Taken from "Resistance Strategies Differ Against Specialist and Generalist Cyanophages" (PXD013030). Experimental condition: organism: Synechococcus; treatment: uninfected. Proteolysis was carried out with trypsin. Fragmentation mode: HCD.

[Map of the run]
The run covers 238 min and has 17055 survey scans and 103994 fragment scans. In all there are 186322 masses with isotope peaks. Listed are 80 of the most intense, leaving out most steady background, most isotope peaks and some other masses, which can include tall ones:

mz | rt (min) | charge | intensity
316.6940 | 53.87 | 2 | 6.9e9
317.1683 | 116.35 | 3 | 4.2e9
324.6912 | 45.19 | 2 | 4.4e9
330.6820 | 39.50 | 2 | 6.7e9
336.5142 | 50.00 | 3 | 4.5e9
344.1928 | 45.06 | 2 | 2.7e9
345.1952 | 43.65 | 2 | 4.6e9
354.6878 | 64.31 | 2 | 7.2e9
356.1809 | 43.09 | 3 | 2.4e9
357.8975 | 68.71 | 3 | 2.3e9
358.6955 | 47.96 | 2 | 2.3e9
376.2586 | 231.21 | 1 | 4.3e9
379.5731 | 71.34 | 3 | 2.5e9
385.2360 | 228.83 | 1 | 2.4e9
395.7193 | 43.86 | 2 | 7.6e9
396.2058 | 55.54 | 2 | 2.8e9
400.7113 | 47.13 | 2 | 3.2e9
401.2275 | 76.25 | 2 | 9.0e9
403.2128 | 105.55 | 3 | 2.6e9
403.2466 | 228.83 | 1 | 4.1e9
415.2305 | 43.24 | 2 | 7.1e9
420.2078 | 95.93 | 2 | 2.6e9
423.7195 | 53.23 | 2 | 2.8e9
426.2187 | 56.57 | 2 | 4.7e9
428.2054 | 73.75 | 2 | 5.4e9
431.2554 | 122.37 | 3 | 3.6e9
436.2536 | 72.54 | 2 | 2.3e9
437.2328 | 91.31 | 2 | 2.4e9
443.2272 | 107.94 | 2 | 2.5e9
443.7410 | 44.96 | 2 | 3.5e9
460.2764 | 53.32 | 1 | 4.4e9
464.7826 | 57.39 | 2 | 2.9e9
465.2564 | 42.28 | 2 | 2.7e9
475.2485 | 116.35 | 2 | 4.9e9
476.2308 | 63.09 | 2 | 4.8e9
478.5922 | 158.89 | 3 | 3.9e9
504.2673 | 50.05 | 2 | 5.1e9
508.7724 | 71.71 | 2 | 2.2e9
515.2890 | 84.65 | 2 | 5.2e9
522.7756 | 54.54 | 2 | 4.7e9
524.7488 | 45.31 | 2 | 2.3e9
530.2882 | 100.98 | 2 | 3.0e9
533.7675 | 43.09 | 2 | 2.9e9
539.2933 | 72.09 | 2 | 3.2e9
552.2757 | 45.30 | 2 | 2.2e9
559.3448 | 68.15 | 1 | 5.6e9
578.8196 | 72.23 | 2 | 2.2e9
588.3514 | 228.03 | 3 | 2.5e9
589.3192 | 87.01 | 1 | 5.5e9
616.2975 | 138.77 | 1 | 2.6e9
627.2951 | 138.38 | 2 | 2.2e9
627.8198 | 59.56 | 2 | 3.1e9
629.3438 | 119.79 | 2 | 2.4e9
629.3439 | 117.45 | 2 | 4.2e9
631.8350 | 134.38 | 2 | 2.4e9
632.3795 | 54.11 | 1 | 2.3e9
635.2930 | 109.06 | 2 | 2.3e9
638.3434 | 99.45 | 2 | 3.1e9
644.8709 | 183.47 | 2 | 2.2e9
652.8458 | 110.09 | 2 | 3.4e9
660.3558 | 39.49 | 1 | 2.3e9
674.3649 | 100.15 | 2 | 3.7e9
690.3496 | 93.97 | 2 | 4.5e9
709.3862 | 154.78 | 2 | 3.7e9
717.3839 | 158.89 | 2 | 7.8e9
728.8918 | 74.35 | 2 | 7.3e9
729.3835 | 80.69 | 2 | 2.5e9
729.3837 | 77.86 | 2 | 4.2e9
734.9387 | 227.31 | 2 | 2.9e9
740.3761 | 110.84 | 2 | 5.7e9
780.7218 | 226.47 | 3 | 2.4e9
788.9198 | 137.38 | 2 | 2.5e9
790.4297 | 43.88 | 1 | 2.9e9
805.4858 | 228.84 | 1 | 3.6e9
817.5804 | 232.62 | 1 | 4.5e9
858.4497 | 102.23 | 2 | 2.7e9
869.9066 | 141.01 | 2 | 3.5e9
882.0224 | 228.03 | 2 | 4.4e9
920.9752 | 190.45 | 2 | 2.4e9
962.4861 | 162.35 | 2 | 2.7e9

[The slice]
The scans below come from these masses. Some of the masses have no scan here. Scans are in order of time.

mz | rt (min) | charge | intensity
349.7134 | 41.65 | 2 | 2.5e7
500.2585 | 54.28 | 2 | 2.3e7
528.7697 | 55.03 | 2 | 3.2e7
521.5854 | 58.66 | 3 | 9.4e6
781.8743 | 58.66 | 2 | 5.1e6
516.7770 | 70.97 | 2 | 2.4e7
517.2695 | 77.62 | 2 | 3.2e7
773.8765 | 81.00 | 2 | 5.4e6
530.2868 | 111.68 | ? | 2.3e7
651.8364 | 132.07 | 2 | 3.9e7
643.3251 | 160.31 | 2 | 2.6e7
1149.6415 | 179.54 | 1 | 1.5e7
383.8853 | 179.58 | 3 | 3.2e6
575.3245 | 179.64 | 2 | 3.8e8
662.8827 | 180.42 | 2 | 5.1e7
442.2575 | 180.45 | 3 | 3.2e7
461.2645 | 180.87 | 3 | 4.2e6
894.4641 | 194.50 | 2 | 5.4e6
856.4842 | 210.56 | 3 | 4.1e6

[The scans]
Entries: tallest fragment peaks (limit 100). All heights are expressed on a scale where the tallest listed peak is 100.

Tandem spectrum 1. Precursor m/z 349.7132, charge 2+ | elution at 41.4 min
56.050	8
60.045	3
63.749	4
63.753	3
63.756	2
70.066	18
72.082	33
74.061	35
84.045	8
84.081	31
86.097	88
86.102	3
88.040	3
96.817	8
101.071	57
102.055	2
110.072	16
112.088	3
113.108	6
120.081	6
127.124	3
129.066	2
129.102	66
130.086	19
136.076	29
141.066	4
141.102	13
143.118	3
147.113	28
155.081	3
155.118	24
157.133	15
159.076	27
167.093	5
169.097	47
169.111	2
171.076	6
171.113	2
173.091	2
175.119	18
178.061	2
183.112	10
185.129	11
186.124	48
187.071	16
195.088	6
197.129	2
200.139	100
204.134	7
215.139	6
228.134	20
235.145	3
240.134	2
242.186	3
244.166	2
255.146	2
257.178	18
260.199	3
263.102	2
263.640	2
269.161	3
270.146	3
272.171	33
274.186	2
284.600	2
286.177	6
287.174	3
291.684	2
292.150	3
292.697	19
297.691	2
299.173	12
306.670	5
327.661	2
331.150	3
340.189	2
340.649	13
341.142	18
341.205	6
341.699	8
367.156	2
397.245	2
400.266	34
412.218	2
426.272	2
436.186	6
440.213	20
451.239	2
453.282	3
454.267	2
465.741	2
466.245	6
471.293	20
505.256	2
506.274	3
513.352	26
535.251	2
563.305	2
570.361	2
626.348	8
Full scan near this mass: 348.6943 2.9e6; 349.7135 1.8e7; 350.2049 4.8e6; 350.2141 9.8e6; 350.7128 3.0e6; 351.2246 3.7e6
Putative IDs:
  QVGIPGK, probability 0.85
  anything else, probability 0.15
Ions assigned:
200.139 a2
86.097 immonium L/I
129.102 y1-H2O
101.071 a1
186.124 y2-H2O
72.082 immonium V
84.081 immonium K-NH3
147.113 y1
471.293 y5
228.134 b2
130.086 y1-NH3
70.066 immonium P
84.045 immonium Q-NH3
204.134 y2
397.245 y4-NH3
570.361 y6
454.267 y5-NH3

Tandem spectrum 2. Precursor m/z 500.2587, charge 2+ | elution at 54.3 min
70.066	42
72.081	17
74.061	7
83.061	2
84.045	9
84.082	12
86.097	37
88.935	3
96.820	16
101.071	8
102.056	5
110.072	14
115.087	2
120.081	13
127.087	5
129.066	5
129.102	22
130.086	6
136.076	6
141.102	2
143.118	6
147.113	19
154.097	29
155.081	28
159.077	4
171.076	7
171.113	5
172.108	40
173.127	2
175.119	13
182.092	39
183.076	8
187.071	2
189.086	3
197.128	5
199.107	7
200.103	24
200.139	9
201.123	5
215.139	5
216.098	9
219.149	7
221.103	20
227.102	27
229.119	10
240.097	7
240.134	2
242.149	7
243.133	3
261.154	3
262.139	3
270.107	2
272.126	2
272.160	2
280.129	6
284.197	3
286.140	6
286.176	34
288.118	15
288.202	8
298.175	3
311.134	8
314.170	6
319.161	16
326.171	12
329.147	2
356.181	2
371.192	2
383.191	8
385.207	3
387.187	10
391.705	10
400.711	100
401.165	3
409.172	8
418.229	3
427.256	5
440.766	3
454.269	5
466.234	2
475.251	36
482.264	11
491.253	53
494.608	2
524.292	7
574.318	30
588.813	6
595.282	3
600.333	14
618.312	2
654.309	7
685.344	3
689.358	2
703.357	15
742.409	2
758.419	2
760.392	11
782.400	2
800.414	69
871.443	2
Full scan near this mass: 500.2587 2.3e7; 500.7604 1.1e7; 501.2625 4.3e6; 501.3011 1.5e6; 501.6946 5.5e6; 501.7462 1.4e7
Putative IDs:
  QAPEVGVGDK, probability 0.99
Ions assigned:
400.711 y8++
800.414 y8
491.253 parent-H2O++
70.066 immonium P
172.108 a2
182.092 b2-H2O
475.251 y5
574.318 y6
227.102 internal PE
200.103 b2
129.102 y1-H2O
147.113 y1
72.081 immonium V
319.161 y3
703.357 y7
326.171 internal PEV
84.082 immonium K-NH3
482.264 internal PEVGV
229.119 internal EV
391.705 y8-H2O++
84.045 immonium E-H2O
409.172 b4-NH3
183.076 b2-NH3
101.071 a1
383.191 internal PEVG
199.107 internal PE-CO
280.129 b3-NH3
130.086 y1-NH3
286.140 internal EVG
201.123 internal EV-CO
102.056 immonium E
385.207 internal EVGV
262.139 y2
685.344 y7-H2O
418.229 y4
782.400 y8-H2O
871.443 y9
272.126 internal VGD
329.147 internal GVGD

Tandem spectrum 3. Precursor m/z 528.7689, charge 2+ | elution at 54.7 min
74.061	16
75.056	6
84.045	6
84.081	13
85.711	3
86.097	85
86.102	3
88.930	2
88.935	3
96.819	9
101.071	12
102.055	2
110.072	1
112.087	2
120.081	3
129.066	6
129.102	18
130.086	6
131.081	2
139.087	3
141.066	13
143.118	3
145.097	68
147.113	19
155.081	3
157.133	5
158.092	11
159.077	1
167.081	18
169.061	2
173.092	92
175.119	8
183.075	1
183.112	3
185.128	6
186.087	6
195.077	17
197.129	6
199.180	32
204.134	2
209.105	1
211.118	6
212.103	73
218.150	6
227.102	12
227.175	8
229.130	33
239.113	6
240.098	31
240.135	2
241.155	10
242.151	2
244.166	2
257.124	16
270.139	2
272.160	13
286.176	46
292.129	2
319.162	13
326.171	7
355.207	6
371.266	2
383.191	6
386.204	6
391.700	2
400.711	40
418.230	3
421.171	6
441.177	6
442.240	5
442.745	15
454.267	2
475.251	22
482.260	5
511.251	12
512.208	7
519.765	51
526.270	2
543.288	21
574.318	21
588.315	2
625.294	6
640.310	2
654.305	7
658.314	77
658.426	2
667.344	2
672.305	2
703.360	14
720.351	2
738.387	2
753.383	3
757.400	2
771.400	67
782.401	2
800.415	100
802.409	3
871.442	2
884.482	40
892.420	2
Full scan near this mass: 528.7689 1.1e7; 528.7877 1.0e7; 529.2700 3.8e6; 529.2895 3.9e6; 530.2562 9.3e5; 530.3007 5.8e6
Compared with scan 2, this peptide measures about 57.02 Da heavier. The peaks in common include scan 2's y1, y3, y4, y5, y6, y7, y8 and y8++. Shifted by that mass: scan 2's b2 to 257.124.
Putative IDs:
  [+57.0215]-QAPEVGVGDK, probability 0.80
  anything else, probability 0.20
Ions assigned:
800.415 y8
519.765 parent-H2O++
400.711 y8++
229.130 a2
240.098 b2-NH3
475.251 y5
574.318 y6
147.113 y1
129.102 y1-H2O
257.124 b2
703.360 y7
319.162 y3
84.081 immonium K-NH3
101.071 immonium Q
158.092 a1
326.171 internal PEV
84.045 immonium E-H2O
239.113 b2-H2O
130.086 y1-NH3
186.087 b1
383.191 internal PEVG
482.260 internal PEVGV
418.230 y4
892.420 b9-H2O
102.055 immonium E
782.401 y8-H2O

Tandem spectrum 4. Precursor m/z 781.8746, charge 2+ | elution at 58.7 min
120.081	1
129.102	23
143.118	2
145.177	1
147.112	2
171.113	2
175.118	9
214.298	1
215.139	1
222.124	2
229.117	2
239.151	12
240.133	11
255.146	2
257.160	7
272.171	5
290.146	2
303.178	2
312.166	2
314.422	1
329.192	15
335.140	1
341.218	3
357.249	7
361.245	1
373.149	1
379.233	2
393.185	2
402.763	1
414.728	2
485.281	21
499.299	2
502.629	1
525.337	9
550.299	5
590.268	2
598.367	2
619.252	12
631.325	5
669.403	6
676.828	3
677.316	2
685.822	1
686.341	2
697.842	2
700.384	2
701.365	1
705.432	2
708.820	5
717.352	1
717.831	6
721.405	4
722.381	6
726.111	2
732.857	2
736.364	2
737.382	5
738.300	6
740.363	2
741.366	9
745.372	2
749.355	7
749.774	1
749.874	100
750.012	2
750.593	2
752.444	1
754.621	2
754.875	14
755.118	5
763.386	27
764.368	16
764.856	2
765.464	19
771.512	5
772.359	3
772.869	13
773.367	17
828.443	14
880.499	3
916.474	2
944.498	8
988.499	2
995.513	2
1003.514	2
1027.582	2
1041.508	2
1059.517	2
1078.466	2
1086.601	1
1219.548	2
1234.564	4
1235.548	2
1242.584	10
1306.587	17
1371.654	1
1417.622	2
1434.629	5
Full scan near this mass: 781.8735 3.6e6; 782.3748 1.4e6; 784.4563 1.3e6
Putative IDs:
  KQSC[+57.0215]DQM[+15.9949]AIGVGPR, probability 0.99
Ions assigned:
749.874 parent-CH4SO++
485.281 y5
1306.587 y12
773.367 parent-NH3++
329.192 y3
772.869 parent-H2O++
239.151 b2-H2O
619.252 b5
240.133 b2-NH3
1242.584 y12-CH4SO
175.118 y1
944.498 y9
257.160 b2
669.403 y7
717.831 y13++
272.171 y2
708.820 y13-H2O++
1434.629 y13
1234.564 b11
880.499 y9-CH4SO
341.218 internal AIGV
1078.466 b9
1059.517 y10
598.367 y6
1219.548 y11
1417.622 y13-NH3
312.166 y3-NH3
255.146 y2-NH3
1041.508 y10-H2O
752.444 y8-CH4SO
685.822 b13-H2O++

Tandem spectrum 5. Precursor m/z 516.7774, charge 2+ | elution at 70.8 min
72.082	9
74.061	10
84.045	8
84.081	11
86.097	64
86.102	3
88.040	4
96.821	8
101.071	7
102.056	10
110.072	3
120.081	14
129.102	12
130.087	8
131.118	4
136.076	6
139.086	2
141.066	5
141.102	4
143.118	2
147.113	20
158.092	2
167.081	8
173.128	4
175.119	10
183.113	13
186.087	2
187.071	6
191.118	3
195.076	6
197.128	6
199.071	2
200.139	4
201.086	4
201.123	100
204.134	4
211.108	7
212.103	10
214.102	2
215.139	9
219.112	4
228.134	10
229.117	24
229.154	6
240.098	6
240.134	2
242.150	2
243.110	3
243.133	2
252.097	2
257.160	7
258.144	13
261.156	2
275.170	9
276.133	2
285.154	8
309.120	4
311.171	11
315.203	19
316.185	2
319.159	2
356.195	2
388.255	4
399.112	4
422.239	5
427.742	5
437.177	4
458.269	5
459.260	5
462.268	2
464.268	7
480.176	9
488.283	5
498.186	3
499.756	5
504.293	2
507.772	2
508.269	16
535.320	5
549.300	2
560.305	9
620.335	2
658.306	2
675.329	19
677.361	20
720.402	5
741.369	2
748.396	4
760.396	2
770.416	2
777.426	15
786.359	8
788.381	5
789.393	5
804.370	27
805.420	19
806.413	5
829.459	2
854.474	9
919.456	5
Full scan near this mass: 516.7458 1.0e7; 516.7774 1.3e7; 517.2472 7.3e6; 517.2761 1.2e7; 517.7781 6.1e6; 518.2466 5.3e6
Putative IDs:
  LNGAGASFPAK, probability 0.99
Ions assigned:
201.123 y2-NH3
86.097 immonium L/I
677.361 y7
147.113 y1
315.203 y3
805.420 y9
508.269 parent-NH3++
120.081 immonium F
129.102 y1-H2O
84.081 immonium K-NH3
228.134 b2
285.154 b3
130.087 y1-NH3
211.108 b2-NH3
257.160 a3
919.456 y10
788.381 y9-NH3
200.139 a2
748.396 y8
243.110 internal NGA
186.087 internal GAG
549.300 y5
620.335 y6
507.772 parent-H2O++
356.195 b4
462.268 y4
Probably co-isolated: DLEDGDLQK/2 at m/z 516.75, with b2 229.117, y2 275.170, y3 388.255, y5 560.305, y6 675.329, y7 804.370

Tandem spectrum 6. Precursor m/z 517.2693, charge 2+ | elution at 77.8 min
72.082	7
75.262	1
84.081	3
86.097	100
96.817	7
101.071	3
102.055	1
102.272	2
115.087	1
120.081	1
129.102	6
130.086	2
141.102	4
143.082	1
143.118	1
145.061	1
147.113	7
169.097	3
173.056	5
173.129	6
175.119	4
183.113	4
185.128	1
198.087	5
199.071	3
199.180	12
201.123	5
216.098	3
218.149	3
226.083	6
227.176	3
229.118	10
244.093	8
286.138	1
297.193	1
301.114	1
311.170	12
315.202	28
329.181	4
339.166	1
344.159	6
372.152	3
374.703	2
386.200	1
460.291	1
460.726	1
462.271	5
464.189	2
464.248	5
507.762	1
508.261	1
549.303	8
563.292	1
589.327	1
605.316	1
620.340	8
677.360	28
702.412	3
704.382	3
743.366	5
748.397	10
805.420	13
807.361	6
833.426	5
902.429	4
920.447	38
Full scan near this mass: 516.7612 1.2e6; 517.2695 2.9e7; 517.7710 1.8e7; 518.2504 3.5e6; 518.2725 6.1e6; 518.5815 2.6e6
Relative to scan 5, this peptide measures about 0.98 Da heavier. The peaks in common include scan 5's y1, y3, y4, y5, y6, y7, y8 and y9. Shifted by that mass: scan 5's b2 to 229.118, b3 to 286.138, y10 to 920.447.
Putative IDs:
  LN[+0.9840]GAGASFPAK, probability 0.99
Ions assigned:
86.097 immonium L/I
920.447 y10
677.360 y7
315.202 y3
805.420 y9
229.118 b2
748.397 y8
244.093 internal N[+0.9840]GA
549.303 y5
620.340 y6
147.113 y1
129.102 y1-H2O
462.271 y4
173.056 internal N[+0.9840]G
198.087 internal GAS-H2O
201.123 a2
141.102 internal PA-CO
902.429 y10-H2O
216.098 internal GAS
218.149 y2
169.097 internal PA
84.081 immonium K-NH3
130.086 y1-NH3
374.703 y8++
145.061 internal N[+0.9840]G-CO
297.193 y3-H2O
508.261 parent-H2O++
301.114 internal N[+0.9840]GAG
460.726 y10++
286.138 b3
120.081 immonium F
339.166 b4-H2O

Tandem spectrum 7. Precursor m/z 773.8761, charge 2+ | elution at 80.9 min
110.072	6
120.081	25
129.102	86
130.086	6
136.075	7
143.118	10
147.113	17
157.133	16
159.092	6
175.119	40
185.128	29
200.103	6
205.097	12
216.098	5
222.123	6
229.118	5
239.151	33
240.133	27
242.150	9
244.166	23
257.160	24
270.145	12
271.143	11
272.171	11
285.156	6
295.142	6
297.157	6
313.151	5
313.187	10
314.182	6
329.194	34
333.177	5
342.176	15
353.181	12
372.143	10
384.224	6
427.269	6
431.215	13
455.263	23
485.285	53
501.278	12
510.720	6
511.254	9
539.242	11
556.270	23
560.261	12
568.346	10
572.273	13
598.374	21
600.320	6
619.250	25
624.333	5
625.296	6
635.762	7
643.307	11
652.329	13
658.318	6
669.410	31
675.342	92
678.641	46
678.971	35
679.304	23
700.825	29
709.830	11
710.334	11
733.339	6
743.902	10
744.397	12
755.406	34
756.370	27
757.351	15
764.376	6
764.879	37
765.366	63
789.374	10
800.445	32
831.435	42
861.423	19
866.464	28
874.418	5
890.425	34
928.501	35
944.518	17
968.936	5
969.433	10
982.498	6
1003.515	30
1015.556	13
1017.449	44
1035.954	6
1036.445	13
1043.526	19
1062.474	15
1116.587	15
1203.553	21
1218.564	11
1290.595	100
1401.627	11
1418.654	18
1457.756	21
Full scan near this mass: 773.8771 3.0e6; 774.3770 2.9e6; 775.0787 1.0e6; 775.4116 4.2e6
Compared with scan 4, this peptide measures about 16.00 Da lighter. Recurring here: that scan's b2, b5, y1, y2, y3, y5, y6 and y7. Shifted by that mass: that scan's b9 to 1062.474, b11 to 1218.564, y9 to 928.501, y10 to 1043.526, y11 to 1203.553.
Putative IDs:
  KQSC[+57.0215]DQMAIGVGPR, probability 0.99
Ions assigned:
1290.595 y12
765.366 parent-NH3++
485.285 y5
175.119 y1
764.879 parent-H2O++
928.501 y9
329.194 y3
239.151 b2-H2O
800.445 y8
669.410 y7
700.825 y13-H2O++
240.133 b2-NH3
619.250 b5
257.160 b2
1203.553 y11
598.374 y6
1043.526 y10
1418.654 y13
1062.474 b9
1218.564 b11
710.334 y13++ iso1
1401.627 y13-NH3
272.171 y2
709.830 y13++
242.150 internal AIG

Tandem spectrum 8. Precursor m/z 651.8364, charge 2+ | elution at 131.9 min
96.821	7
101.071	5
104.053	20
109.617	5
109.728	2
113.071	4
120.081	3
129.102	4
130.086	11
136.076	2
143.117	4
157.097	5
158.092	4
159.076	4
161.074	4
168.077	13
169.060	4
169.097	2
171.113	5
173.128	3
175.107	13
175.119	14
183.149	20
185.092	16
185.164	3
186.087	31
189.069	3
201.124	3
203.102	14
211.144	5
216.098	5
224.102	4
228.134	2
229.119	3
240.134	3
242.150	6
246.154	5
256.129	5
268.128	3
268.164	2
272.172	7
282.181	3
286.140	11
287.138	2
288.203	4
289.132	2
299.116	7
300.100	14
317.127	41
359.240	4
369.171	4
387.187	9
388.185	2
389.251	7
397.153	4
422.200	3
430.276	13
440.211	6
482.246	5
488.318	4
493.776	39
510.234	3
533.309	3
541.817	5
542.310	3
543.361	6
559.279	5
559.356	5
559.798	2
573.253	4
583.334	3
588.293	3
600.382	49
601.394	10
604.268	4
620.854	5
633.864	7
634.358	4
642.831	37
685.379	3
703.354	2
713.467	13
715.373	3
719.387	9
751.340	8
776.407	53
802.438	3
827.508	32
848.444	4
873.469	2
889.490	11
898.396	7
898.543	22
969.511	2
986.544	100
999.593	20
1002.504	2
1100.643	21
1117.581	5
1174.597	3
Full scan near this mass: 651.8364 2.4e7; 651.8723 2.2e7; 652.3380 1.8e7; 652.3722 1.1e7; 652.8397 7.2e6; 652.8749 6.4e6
Putative IDs:
  QGMPIGC[+57.0215]AVTLR, probability 0.99
Ions assigned:
986.544 y9
776.407 y7
317.127 b3
493.776 y9++
642.831 parent-H2O++
186.087 b2
183.149 internal PI-CO
104.053 immonium M
300.100 b3-NH3
175.119 y1
168.077 b2-H2O
889.490 y8
719.387 y6
299.116 b3-H2O
389.251 y3
101.071 a1
559.356 y5
211.144 internal PI
1117.581 y10
171.113 internal IG
169.060 b2-NH3
288.203 y2
488.318 y4
397.153 b4-NH3
158.092 a2
143.117 internal IG-CO
161.074 internal GM-CO
1174.597 y11
510.234 b5-NH3
173.128 internal VT-CO
201.124 internal VT
189.069 internal GM
969.511 y9-NH3
268.164 internal PIG
289.132 a3
Probably co-isolated: TTTTANLGIALAR/2 at m/z 651.87, with b2 203.102, y2 246.154, y3 359.240, y4 430.276, y5 543.361, y6 600.382, y7 713.467, y8 827.508, b9 873.469, y9 898.543, y10 999.593, y11 1100.643

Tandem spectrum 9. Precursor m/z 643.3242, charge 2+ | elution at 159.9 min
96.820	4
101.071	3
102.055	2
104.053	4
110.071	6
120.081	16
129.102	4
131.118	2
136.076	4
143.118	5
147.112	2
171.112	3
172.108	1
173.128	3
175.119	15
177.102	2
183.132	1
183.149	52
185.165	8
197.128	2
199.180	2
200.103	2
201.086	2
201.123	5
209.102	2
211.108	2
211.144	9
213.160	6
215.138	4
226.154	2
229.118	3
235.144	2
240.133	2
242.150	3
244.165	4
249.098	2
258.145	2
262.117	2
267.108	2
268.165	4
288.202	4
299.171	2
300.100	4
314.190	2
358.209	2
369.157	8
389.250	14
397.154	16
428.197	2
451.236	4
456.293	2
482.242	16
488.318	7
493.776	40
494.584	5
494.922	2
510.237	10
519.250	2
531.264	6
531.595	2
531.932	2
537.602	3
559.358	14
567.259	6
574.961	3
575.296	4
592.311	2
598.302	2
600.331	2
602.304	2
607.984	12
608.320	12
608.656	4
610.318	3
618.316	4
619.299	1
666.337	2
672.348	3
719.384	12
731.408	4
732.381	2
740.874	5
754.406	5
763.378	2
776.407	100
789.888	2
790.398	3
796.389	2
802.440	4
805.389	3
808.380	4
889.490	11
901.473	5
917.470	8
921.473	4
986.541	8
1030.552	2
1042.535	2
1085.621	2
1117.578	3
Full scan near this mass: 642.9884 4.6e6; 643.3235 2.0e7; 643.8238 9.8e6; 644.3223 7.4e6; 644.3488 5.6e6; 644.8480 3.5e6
Relative to scan 8, this peptide measures about 17.02 Da lighter. Recurring here: scan 8's y4, y5, y6, y7, y8, y9, y9++ and y10. Moved by the same mass: scan 8's b3 to 300.100.
Putative IDs:
  [-17.0265]-QGMPIGC[+57.0215]AVTLR, probability 0.99
Ions assigned:
776.407 y7
183.149 internal PI-CO
493.776 y9++
482.242 a5
397.154 b4
175.119 y1
389.250 y3
559.358 y5
719.384 y6
889.490 y8
510.237 b5
211.144 internal PI
369.157 a4
986.541 y9
488.318 y4
567.259 b6
143.118 internal IG-CO
201.123 internal VT
300.100 b3
288.202 y2
104.053 immonium M
215.138 internal TL
268.165 internal PIG
173.128 internal VT-CO
171.112 internal IG
101.071 immonium Q
1117.578 y10
428.197 internal PIGC[+57.0215]
598.302 internal PIGC[+57.0215]AV
197.128 internal TL-H2O

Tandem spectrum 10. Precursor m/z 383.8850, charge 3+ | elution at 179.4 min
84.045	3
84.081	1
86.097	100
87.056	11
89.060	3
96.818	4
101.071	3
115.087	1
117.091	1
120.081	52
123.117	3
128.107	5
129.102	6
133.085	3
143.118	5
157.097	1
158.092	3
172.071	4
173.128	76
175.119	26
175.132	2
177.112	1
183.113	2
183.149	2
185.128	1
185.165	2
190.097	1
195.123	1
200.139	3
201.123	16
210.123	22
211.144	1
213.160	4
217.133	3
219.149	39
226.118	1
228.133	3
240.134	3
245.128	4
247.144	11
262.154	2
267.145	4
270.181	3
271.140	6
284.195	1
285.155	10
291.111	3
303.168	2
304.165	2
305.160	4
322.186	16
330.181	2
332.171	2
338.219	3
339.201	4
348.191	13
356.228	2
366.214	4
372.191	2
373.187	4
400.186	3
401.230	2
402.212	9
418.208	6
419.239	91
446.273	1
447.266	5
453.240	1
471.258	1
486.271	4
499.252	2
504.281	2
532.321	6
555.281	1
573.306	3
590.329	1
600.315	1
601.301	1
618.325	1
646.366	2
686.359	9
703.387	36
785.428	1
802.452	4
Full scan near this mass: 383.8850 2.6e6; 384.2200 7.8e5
Putative IDs:
  SIFVGNLPFR, probability 0.99
Ions assigned:
86.097 immonium L/I
419.239 y3
173.128 a2
120.081 immonium F
219.149 internal FV-CO
703.387 y6
175.119 y1
210.123 y3++
322.186 y2
201.123 b2
348.191 b3
247.144 internal FV
87.056 immonium N
285.155 internal GNL
686.359 y6-NH3
402.212 y3-NH3
532.321 y4
129.102 internal VG-CO
271.140 internal VGN
418.208 internal FVGN
305.160 y2-NH3
172.071 internal GN
486.271 b5-H2O
245.128 internal PF
802.452 y7
200.139 internal NL-CO
158.092 y1-NH3
228.133 internal NL
217.133 internal PF-CO
646.366 y5
330.181 b3-H2O
504.281 b5
401.230 y3-H2O
183.113 b2-H2O
304.165 internal FVG
183.149 internal LP-CO
618.325 b6
600.315 b6-H2O
601.301 b6-NH3
211.144 internal LP
590.329 a6
157.097 internal VG
785.428 y7-NH3

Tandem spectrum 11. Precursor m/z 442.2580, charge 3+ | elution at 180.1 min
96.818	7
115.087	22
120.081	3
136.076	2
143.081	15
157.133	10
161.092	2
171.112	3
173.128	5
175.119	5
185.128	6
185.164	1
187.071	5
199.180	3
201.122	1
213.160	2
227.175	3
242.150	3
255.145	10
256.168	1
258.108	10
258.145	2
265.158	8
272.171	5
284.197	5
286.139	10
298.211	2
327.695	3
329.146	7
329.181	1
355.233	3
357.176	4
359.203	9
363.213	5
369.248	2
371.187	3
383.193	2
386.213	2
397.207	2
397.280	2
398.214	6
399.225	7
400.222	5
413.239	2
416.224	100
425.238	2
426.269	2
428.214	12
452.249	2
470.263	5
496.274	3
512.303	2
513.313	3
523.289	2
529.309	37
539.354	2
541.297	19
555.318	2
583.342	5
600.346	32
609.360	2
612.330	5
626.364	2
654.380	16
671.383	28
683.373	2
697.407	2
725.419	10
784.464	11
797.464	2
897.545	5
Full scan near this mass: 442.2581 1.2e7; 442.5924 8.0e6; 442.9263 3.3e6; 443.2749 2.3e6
Putative IDs:
  AADAVLLAAIGSPR, probability 0.99
Ions assigned:
416.224 y4
529.309 y5
600.346 y6
671.383 y7
115.087 a2
541.297 b6
654.380 b7
143.081 b2
428.214 b5
784.464 y8
255.145 y2-NH3
286.139 internal DAV
157.133 internal LA-CO
725.419 b8
258.108 b3
359.203 y3
265.158 y5++
399.225 internal DAVL
329.146 b4
398.214 y4-H2O
185.128 internal LA
272.171 y2
284.197 internal AVL
175.119 y1
400.222 a5
187.071 internal AD
897.545 y9
357.176 internal ADAV
171.112 internal AV
242.150 internal AIG
199.180 internal LL-CO
227.175 internal LL
258.145 internal IGS
397.280 internal AVLL
213.160 internal VL
523.289 b6-H2O
369.248 internal LLAA
298.211 internal LLA
185.164 internal VL-CO
329.181 internal AIGS

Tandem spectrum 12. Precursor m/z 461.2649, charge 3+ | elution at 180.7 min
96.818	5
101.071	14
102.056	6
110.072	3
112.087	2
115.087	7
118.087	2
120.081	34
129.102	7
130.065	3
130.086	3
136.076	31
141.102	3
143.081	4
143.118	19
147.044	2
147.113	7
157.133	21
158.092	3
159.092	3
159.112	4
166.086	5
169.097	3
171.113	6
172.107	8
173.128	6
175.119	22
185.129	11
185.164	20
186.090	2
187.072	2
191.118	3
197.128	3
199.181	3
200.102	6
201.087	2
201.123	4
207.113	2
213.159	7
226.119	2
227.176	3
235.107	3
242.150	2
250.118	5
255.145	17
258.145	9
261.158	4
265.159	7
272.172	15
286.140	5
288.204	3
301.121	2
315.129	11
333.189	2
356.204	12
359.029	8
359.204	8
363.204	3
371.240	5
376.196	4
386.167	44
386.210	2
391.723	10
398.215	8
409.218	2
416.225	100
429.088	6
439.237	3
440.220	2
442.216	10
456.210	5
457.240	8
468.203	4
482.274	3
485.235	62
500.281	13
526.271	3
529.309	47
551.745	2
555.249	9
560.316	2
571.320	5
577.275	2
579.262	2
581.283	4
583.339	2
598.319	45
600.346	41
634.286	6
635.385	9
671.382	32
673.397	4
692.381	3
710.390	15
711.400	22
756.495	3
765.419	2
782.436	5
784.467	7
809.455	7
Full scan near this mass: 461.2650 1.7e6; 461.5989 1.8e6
Relative to scan 11, this peptide measures about 57.02 Da heavier. Shared peaks include that scan's y2, y3, y4, y5, y5++, y6, y7 and y8. Shifted by that mass: that scan's b2 to 200.102, b3 to 315.129, b4 to 386.167, b5 to 485.235, b6 to 598.319.
Putative IDs:
  [+57.0215]-AADAVLLAAIGSPR, probability 0.70
  anything else, probability 0.30
Ions assigned:
416.225 y4
485.235 b5
529.309 y5
598.319 b6
386.167 b4
600.346 y6
671.382 y7
711.400 b7
175.119 y1
157.133 internal LA-CO
185.164 internal VL-CO
143.118 internal AV-CO
255.145 y2-NH3
272.172 y2
101.071 a1
185.129 internal LA
315.129 b3
258.145 internal IGS
172.107 a2
359.204 y3
457.240 a5
398.215 y4-H2O
784.467 y8
213.159 internal VL
265.159 y5++
115.087 internal AA-CO
200.102 b2
171.113 internal AV
782.436 b8
286.140 internal DAV
143.081 internal AA
158.092 y1-NH3
199.181 internal LL-CO
227.176 internal LL
112.087 immonium R-NH3
242.150 internal AIG
187.072 internal AD

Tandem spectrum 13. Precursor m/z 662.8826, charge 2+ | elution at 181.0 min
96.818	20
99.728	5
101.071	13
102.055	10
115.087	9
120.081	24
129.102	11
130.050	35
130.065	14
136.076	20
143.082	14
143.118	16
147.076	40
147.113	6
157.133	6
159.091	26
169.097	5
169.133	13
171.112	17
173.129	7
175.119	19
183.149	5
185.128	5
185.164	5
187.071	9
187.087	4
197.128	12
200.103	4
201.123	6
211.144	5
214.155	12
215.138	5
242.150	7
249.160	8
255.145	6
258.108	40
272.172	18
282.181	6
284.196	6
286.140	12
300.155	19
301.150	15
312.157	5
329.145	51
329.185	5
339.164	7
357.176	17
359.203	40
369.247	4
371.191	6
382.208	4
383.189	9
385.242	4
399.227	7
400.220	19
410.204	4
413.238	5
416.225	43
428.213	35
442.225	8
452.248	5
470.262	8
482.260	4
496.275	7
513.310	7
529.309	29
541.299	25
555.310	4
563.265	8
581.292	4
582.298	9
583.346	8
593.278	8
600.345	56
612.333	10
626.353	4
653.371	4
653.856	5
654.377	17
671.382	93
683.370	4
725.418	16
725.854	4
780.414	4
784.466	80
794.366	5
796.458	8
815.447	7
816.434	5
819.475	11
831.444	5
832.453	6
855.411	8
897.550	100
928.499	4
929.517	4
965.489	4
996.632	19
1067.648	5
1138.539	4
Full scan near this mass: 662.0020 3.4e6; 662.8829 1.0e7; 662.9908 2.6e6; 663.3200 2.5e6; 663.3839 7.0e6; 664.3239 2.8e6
Same neutral mass as scan 11, at another charge. Recurring here: scan 11's y2, y3, y4, y5, y6, y7, y8 and y9.
Putative IDs:
  AADAVLLAAIGSPR, probability 0.99
Ions assigned:
897.550 y9
671.382 y7
784.466 y8
600.345 y6
329.145 b4
416.225 y4
258.108 b3
359.203 y3
428.213 b5
529.309 y5
541.299 b6
400.220 a5
175.119 y1
272.172 y2
171.112 internal AV
654.377 b7
357.176 internal ADAV
143.118 internal AV-CO
725.418 b8
301.150 a4
143.082 b2
286.140 internal DAV
115.087 a2
187.071 internal AD
796.458 b9
242.150 internal AIG
399.227 internal DAVL
157.133 internal LA-CO
284.196 internal AVL
255.145 y2-NH3
1067.648 y11
185.128 internal LA
653.371 y7-H2O
369.247 internal LLAA
410.204 b5-H2O

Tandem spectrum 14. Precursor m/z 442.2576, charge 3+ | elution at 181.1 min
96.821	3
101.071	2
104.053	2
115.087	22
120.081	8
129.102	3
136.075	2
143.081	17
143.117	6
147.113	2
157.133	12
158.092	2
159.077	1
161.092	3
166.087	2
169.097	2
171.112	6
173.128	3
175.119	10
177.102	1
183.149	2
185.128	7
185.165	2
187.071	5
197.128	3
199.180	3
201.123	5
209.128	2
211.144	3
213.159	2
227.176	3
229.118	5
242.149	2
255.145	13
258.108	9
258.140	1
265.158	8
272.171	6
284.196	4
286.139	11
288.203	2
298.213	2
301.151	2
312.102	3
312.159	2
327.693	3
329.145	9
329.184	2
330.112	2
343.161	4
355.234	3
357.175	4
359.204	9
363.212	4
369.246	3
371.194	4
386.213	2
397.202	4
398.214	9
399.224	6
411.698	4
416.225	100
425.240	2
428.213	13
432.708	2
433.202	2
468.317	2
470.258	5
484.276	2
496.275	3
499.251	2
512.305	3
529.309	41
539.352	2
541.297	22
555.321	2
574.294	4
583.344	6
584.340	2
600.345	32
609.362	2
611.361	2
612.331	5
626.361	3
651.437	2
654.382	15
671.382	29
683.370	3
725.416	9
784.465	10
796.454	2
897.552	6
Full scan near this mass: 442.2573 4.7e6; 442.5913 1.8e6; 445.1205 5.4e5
The same neutral mass as scan 13, at another charge and at about the same time. Shared peaks include that scan's y2, y3, y4, y5, y6, y7, y8 and y9.
Putative IDs:
  AADAVLLAAIGSPR, probability 0.99
Ions assigned:
416.225 y4
529.309 y5
600.345 y6
671.382 y7
115.087 a2
541.297 b6
143.081 b2
654.382 b7
428.213 b5
255.145 y2-NH3
157.133 internal LA-CO
286.139 internal DAV
784.465 y8
175.119 y1
725.416 b8
258.108 b3
359.204 y3
329.145 b4
398.214 y4-H2O
265.158 y5++
185.128 internal LA
171.112 internal AV
399.224 internal DAVL
272.171 y2
143.117 internal AV-CO
897.552 y9
187.071 internal AD
284.196 internal AVL
357.175 internal ADAV
199.180 internal LL-CO
227.176 internal LL
329.184 internal AIGS
301.151 a4
796.454 b9
242.149 internal AIG
185.165 internal VL-CO
213.159 internal VL
298.213 internal LLA
158.092 y1-NH3
159.077 internal AD-CO

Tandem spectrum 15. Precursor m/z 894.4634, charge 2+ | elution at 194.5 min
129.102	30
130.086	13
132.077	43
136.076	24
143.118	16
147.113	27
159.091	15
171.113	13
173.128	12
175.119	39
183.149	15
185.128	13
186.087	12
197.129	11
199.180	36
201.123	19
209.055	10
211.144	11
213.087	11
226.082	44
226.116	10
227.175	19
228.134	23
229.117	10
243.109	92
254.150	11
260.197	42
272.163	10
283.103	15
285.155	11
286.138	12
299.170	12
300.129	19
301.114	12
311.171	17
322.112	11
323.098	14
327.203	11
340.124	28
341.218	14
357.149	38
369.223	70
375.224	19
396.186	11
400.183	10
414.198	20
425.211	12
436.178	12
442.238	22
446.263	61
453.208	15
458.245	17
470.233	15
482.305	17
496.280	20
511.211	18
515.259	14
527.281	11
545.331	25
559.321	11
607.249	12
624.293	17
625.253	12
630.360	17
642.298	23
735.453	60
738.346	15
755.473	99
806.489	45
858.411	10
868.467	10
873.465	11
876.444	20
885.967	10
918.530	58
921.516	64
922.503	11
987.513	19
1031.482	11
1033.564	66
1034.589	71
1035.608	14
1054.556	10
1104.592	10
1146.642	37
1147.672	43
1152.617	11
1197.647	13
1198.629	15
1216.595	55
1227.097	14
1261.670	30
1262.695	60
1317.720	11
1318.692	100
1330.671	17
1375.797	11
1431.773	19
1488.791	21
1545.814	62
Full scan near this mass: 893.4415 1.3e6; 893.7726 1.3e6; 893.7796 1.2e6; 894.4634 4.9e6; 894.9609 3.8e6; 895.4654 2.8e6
Putative IDs:
  NQGGLGDIN[+0.9840]YPLVADLK, probability 0.99
Ions assigned:
1318.692 y12
755.473 y7
243.109 b2
1033.564 y9
1545.814 y15
446.263 y4
918.530 y8
226.082 b2-NH3
260.197 y2
357.149 b4
1146.642 y10
1261.670 y11
129.102 y1-H2O
340.124 b4-NH3
147.113 y1
545.331 y5
136.076 immonium Y
228.134 internal GGL
442.238 a5
1488.791 y14
496.280 internal PLVAD
300.129 b3
201.123 internal DI-CO
375.224 y3
1431.773 y13
143.118 internal GL-CO
470.233 b5
183.149 internal PL-CO
283.103 b3-NH3
453.208 b5-NH3
738.346 b8-NH3
171.113 internal GL
130.086 y1-NH3
286.138 internal LGD
186.087 internal QG
625.253 b7-NH3
211.144 internal PL
285.155 internal GGLG
229.117 internal DI

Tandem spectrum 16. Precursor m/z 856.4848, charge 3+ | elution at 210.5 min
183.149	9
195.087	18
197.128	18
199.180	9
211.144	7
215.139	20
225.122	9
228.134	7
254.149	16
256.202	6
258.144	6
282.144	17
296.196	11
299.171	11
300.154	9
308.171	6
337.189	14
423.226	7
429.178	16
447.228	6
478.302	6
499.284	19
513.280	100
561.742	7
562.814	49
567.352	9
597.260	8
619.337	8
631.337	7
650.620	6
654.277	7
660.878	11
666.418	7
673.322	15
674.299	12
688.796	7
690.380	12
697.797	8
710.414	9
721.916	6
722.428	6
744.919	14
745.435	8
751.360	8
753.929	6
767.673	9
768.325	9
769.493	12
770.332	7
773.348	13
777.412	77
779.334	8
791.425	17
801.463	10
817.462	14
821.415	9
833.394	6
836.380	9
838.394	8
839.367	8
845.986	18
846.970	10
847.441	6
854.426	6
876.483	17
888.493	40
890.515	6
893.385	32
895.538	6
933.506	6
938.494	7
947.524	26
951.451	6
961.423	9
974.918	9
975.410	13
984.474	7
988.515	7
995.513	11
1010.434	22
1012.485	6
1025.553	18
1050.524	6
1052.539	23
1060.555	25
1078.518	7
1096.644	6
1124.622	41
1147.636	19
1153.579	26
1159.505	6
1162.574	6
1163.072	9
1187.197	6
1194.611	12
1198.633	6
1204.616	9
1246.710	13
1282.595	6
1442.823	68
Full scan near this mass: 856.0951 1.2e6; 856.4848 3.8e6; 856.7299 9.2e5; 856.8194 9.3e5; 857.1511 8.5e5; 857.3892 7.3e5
Putative IDs:
  HGPIALLDAHVPVVSIAVPGTVFEK isolated at M+1, probability 0.99
Ions assigned:
513.280 b10++
777.412 y7
1442.823 y14
562.814 b11++
1124.622 b11
888.493 b9
947.524 y9
1147.636 y11
195.087 b2
1025.553 b10
197.128 internal VP
845.986 b17++
876.483 y8
254.149 internal VPG
744.919 b15-H2O++
817.462 b8
1246.710 y12
296.196 internal VPV
660.878 b13++
801.463 b16-H2O++
567.352 internal PVVSIA
300.154 internal LDA
710.414 b14++
183.149 internal PI-CO
211.144 internal PI
423.226 y3
308.171 internal AHV
258.144 y2-H2O
753.929 b15++
721.916 y14++

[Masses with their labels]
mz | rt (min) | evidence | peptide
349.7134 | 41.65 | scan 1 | QVGIPGK
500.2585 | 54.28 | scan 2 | QAPEVGVGDK
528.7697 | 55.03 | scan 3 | [+57.0215]-QAPEVGVGDK (uncertain)
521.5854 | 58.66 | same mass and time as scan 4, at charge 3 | KQSC[+57.0215]DQM[+15.9949]AIGVGPR
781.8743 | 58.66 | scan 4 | KQSC[+57.0215]DQM[+15.9949]AIGVGPR
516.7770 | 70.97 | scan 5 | LNGAGASFPAK
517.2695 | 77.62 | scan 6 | LN[+0.9840]GAGASFPAK
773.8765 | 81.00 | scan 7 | KQSC[+57.0215]DQMAIGVGPR
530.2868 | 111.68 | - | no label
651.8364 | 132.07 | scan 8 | QGMPIGC[+57.0215]AVTLR
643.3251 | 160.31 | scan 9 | [-17.0265]-QGMPIGC[+57.0215]AVTLR
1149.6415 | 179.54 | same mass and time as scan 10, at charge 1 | SIFVGNLPFR
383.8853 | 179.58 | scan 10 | SIFVGNLPFR
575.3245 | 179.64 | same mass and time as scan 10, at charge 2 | SIFVGNLPFR
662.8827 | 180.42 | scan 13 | AADAVLLAAIGSPR
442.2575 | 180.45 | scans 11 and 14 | AADAVLLAAIGSPR
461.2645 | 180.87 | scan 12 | [+57.0215]-AADAVLLAAIGSPR (uncertain)
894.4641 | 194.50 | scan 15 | NQGGLGDIN[+0.9840]YPLVADLK
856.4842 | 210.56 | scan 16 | HGPIALLDAHVPVVSIAVPGTVFEK isolated at M+1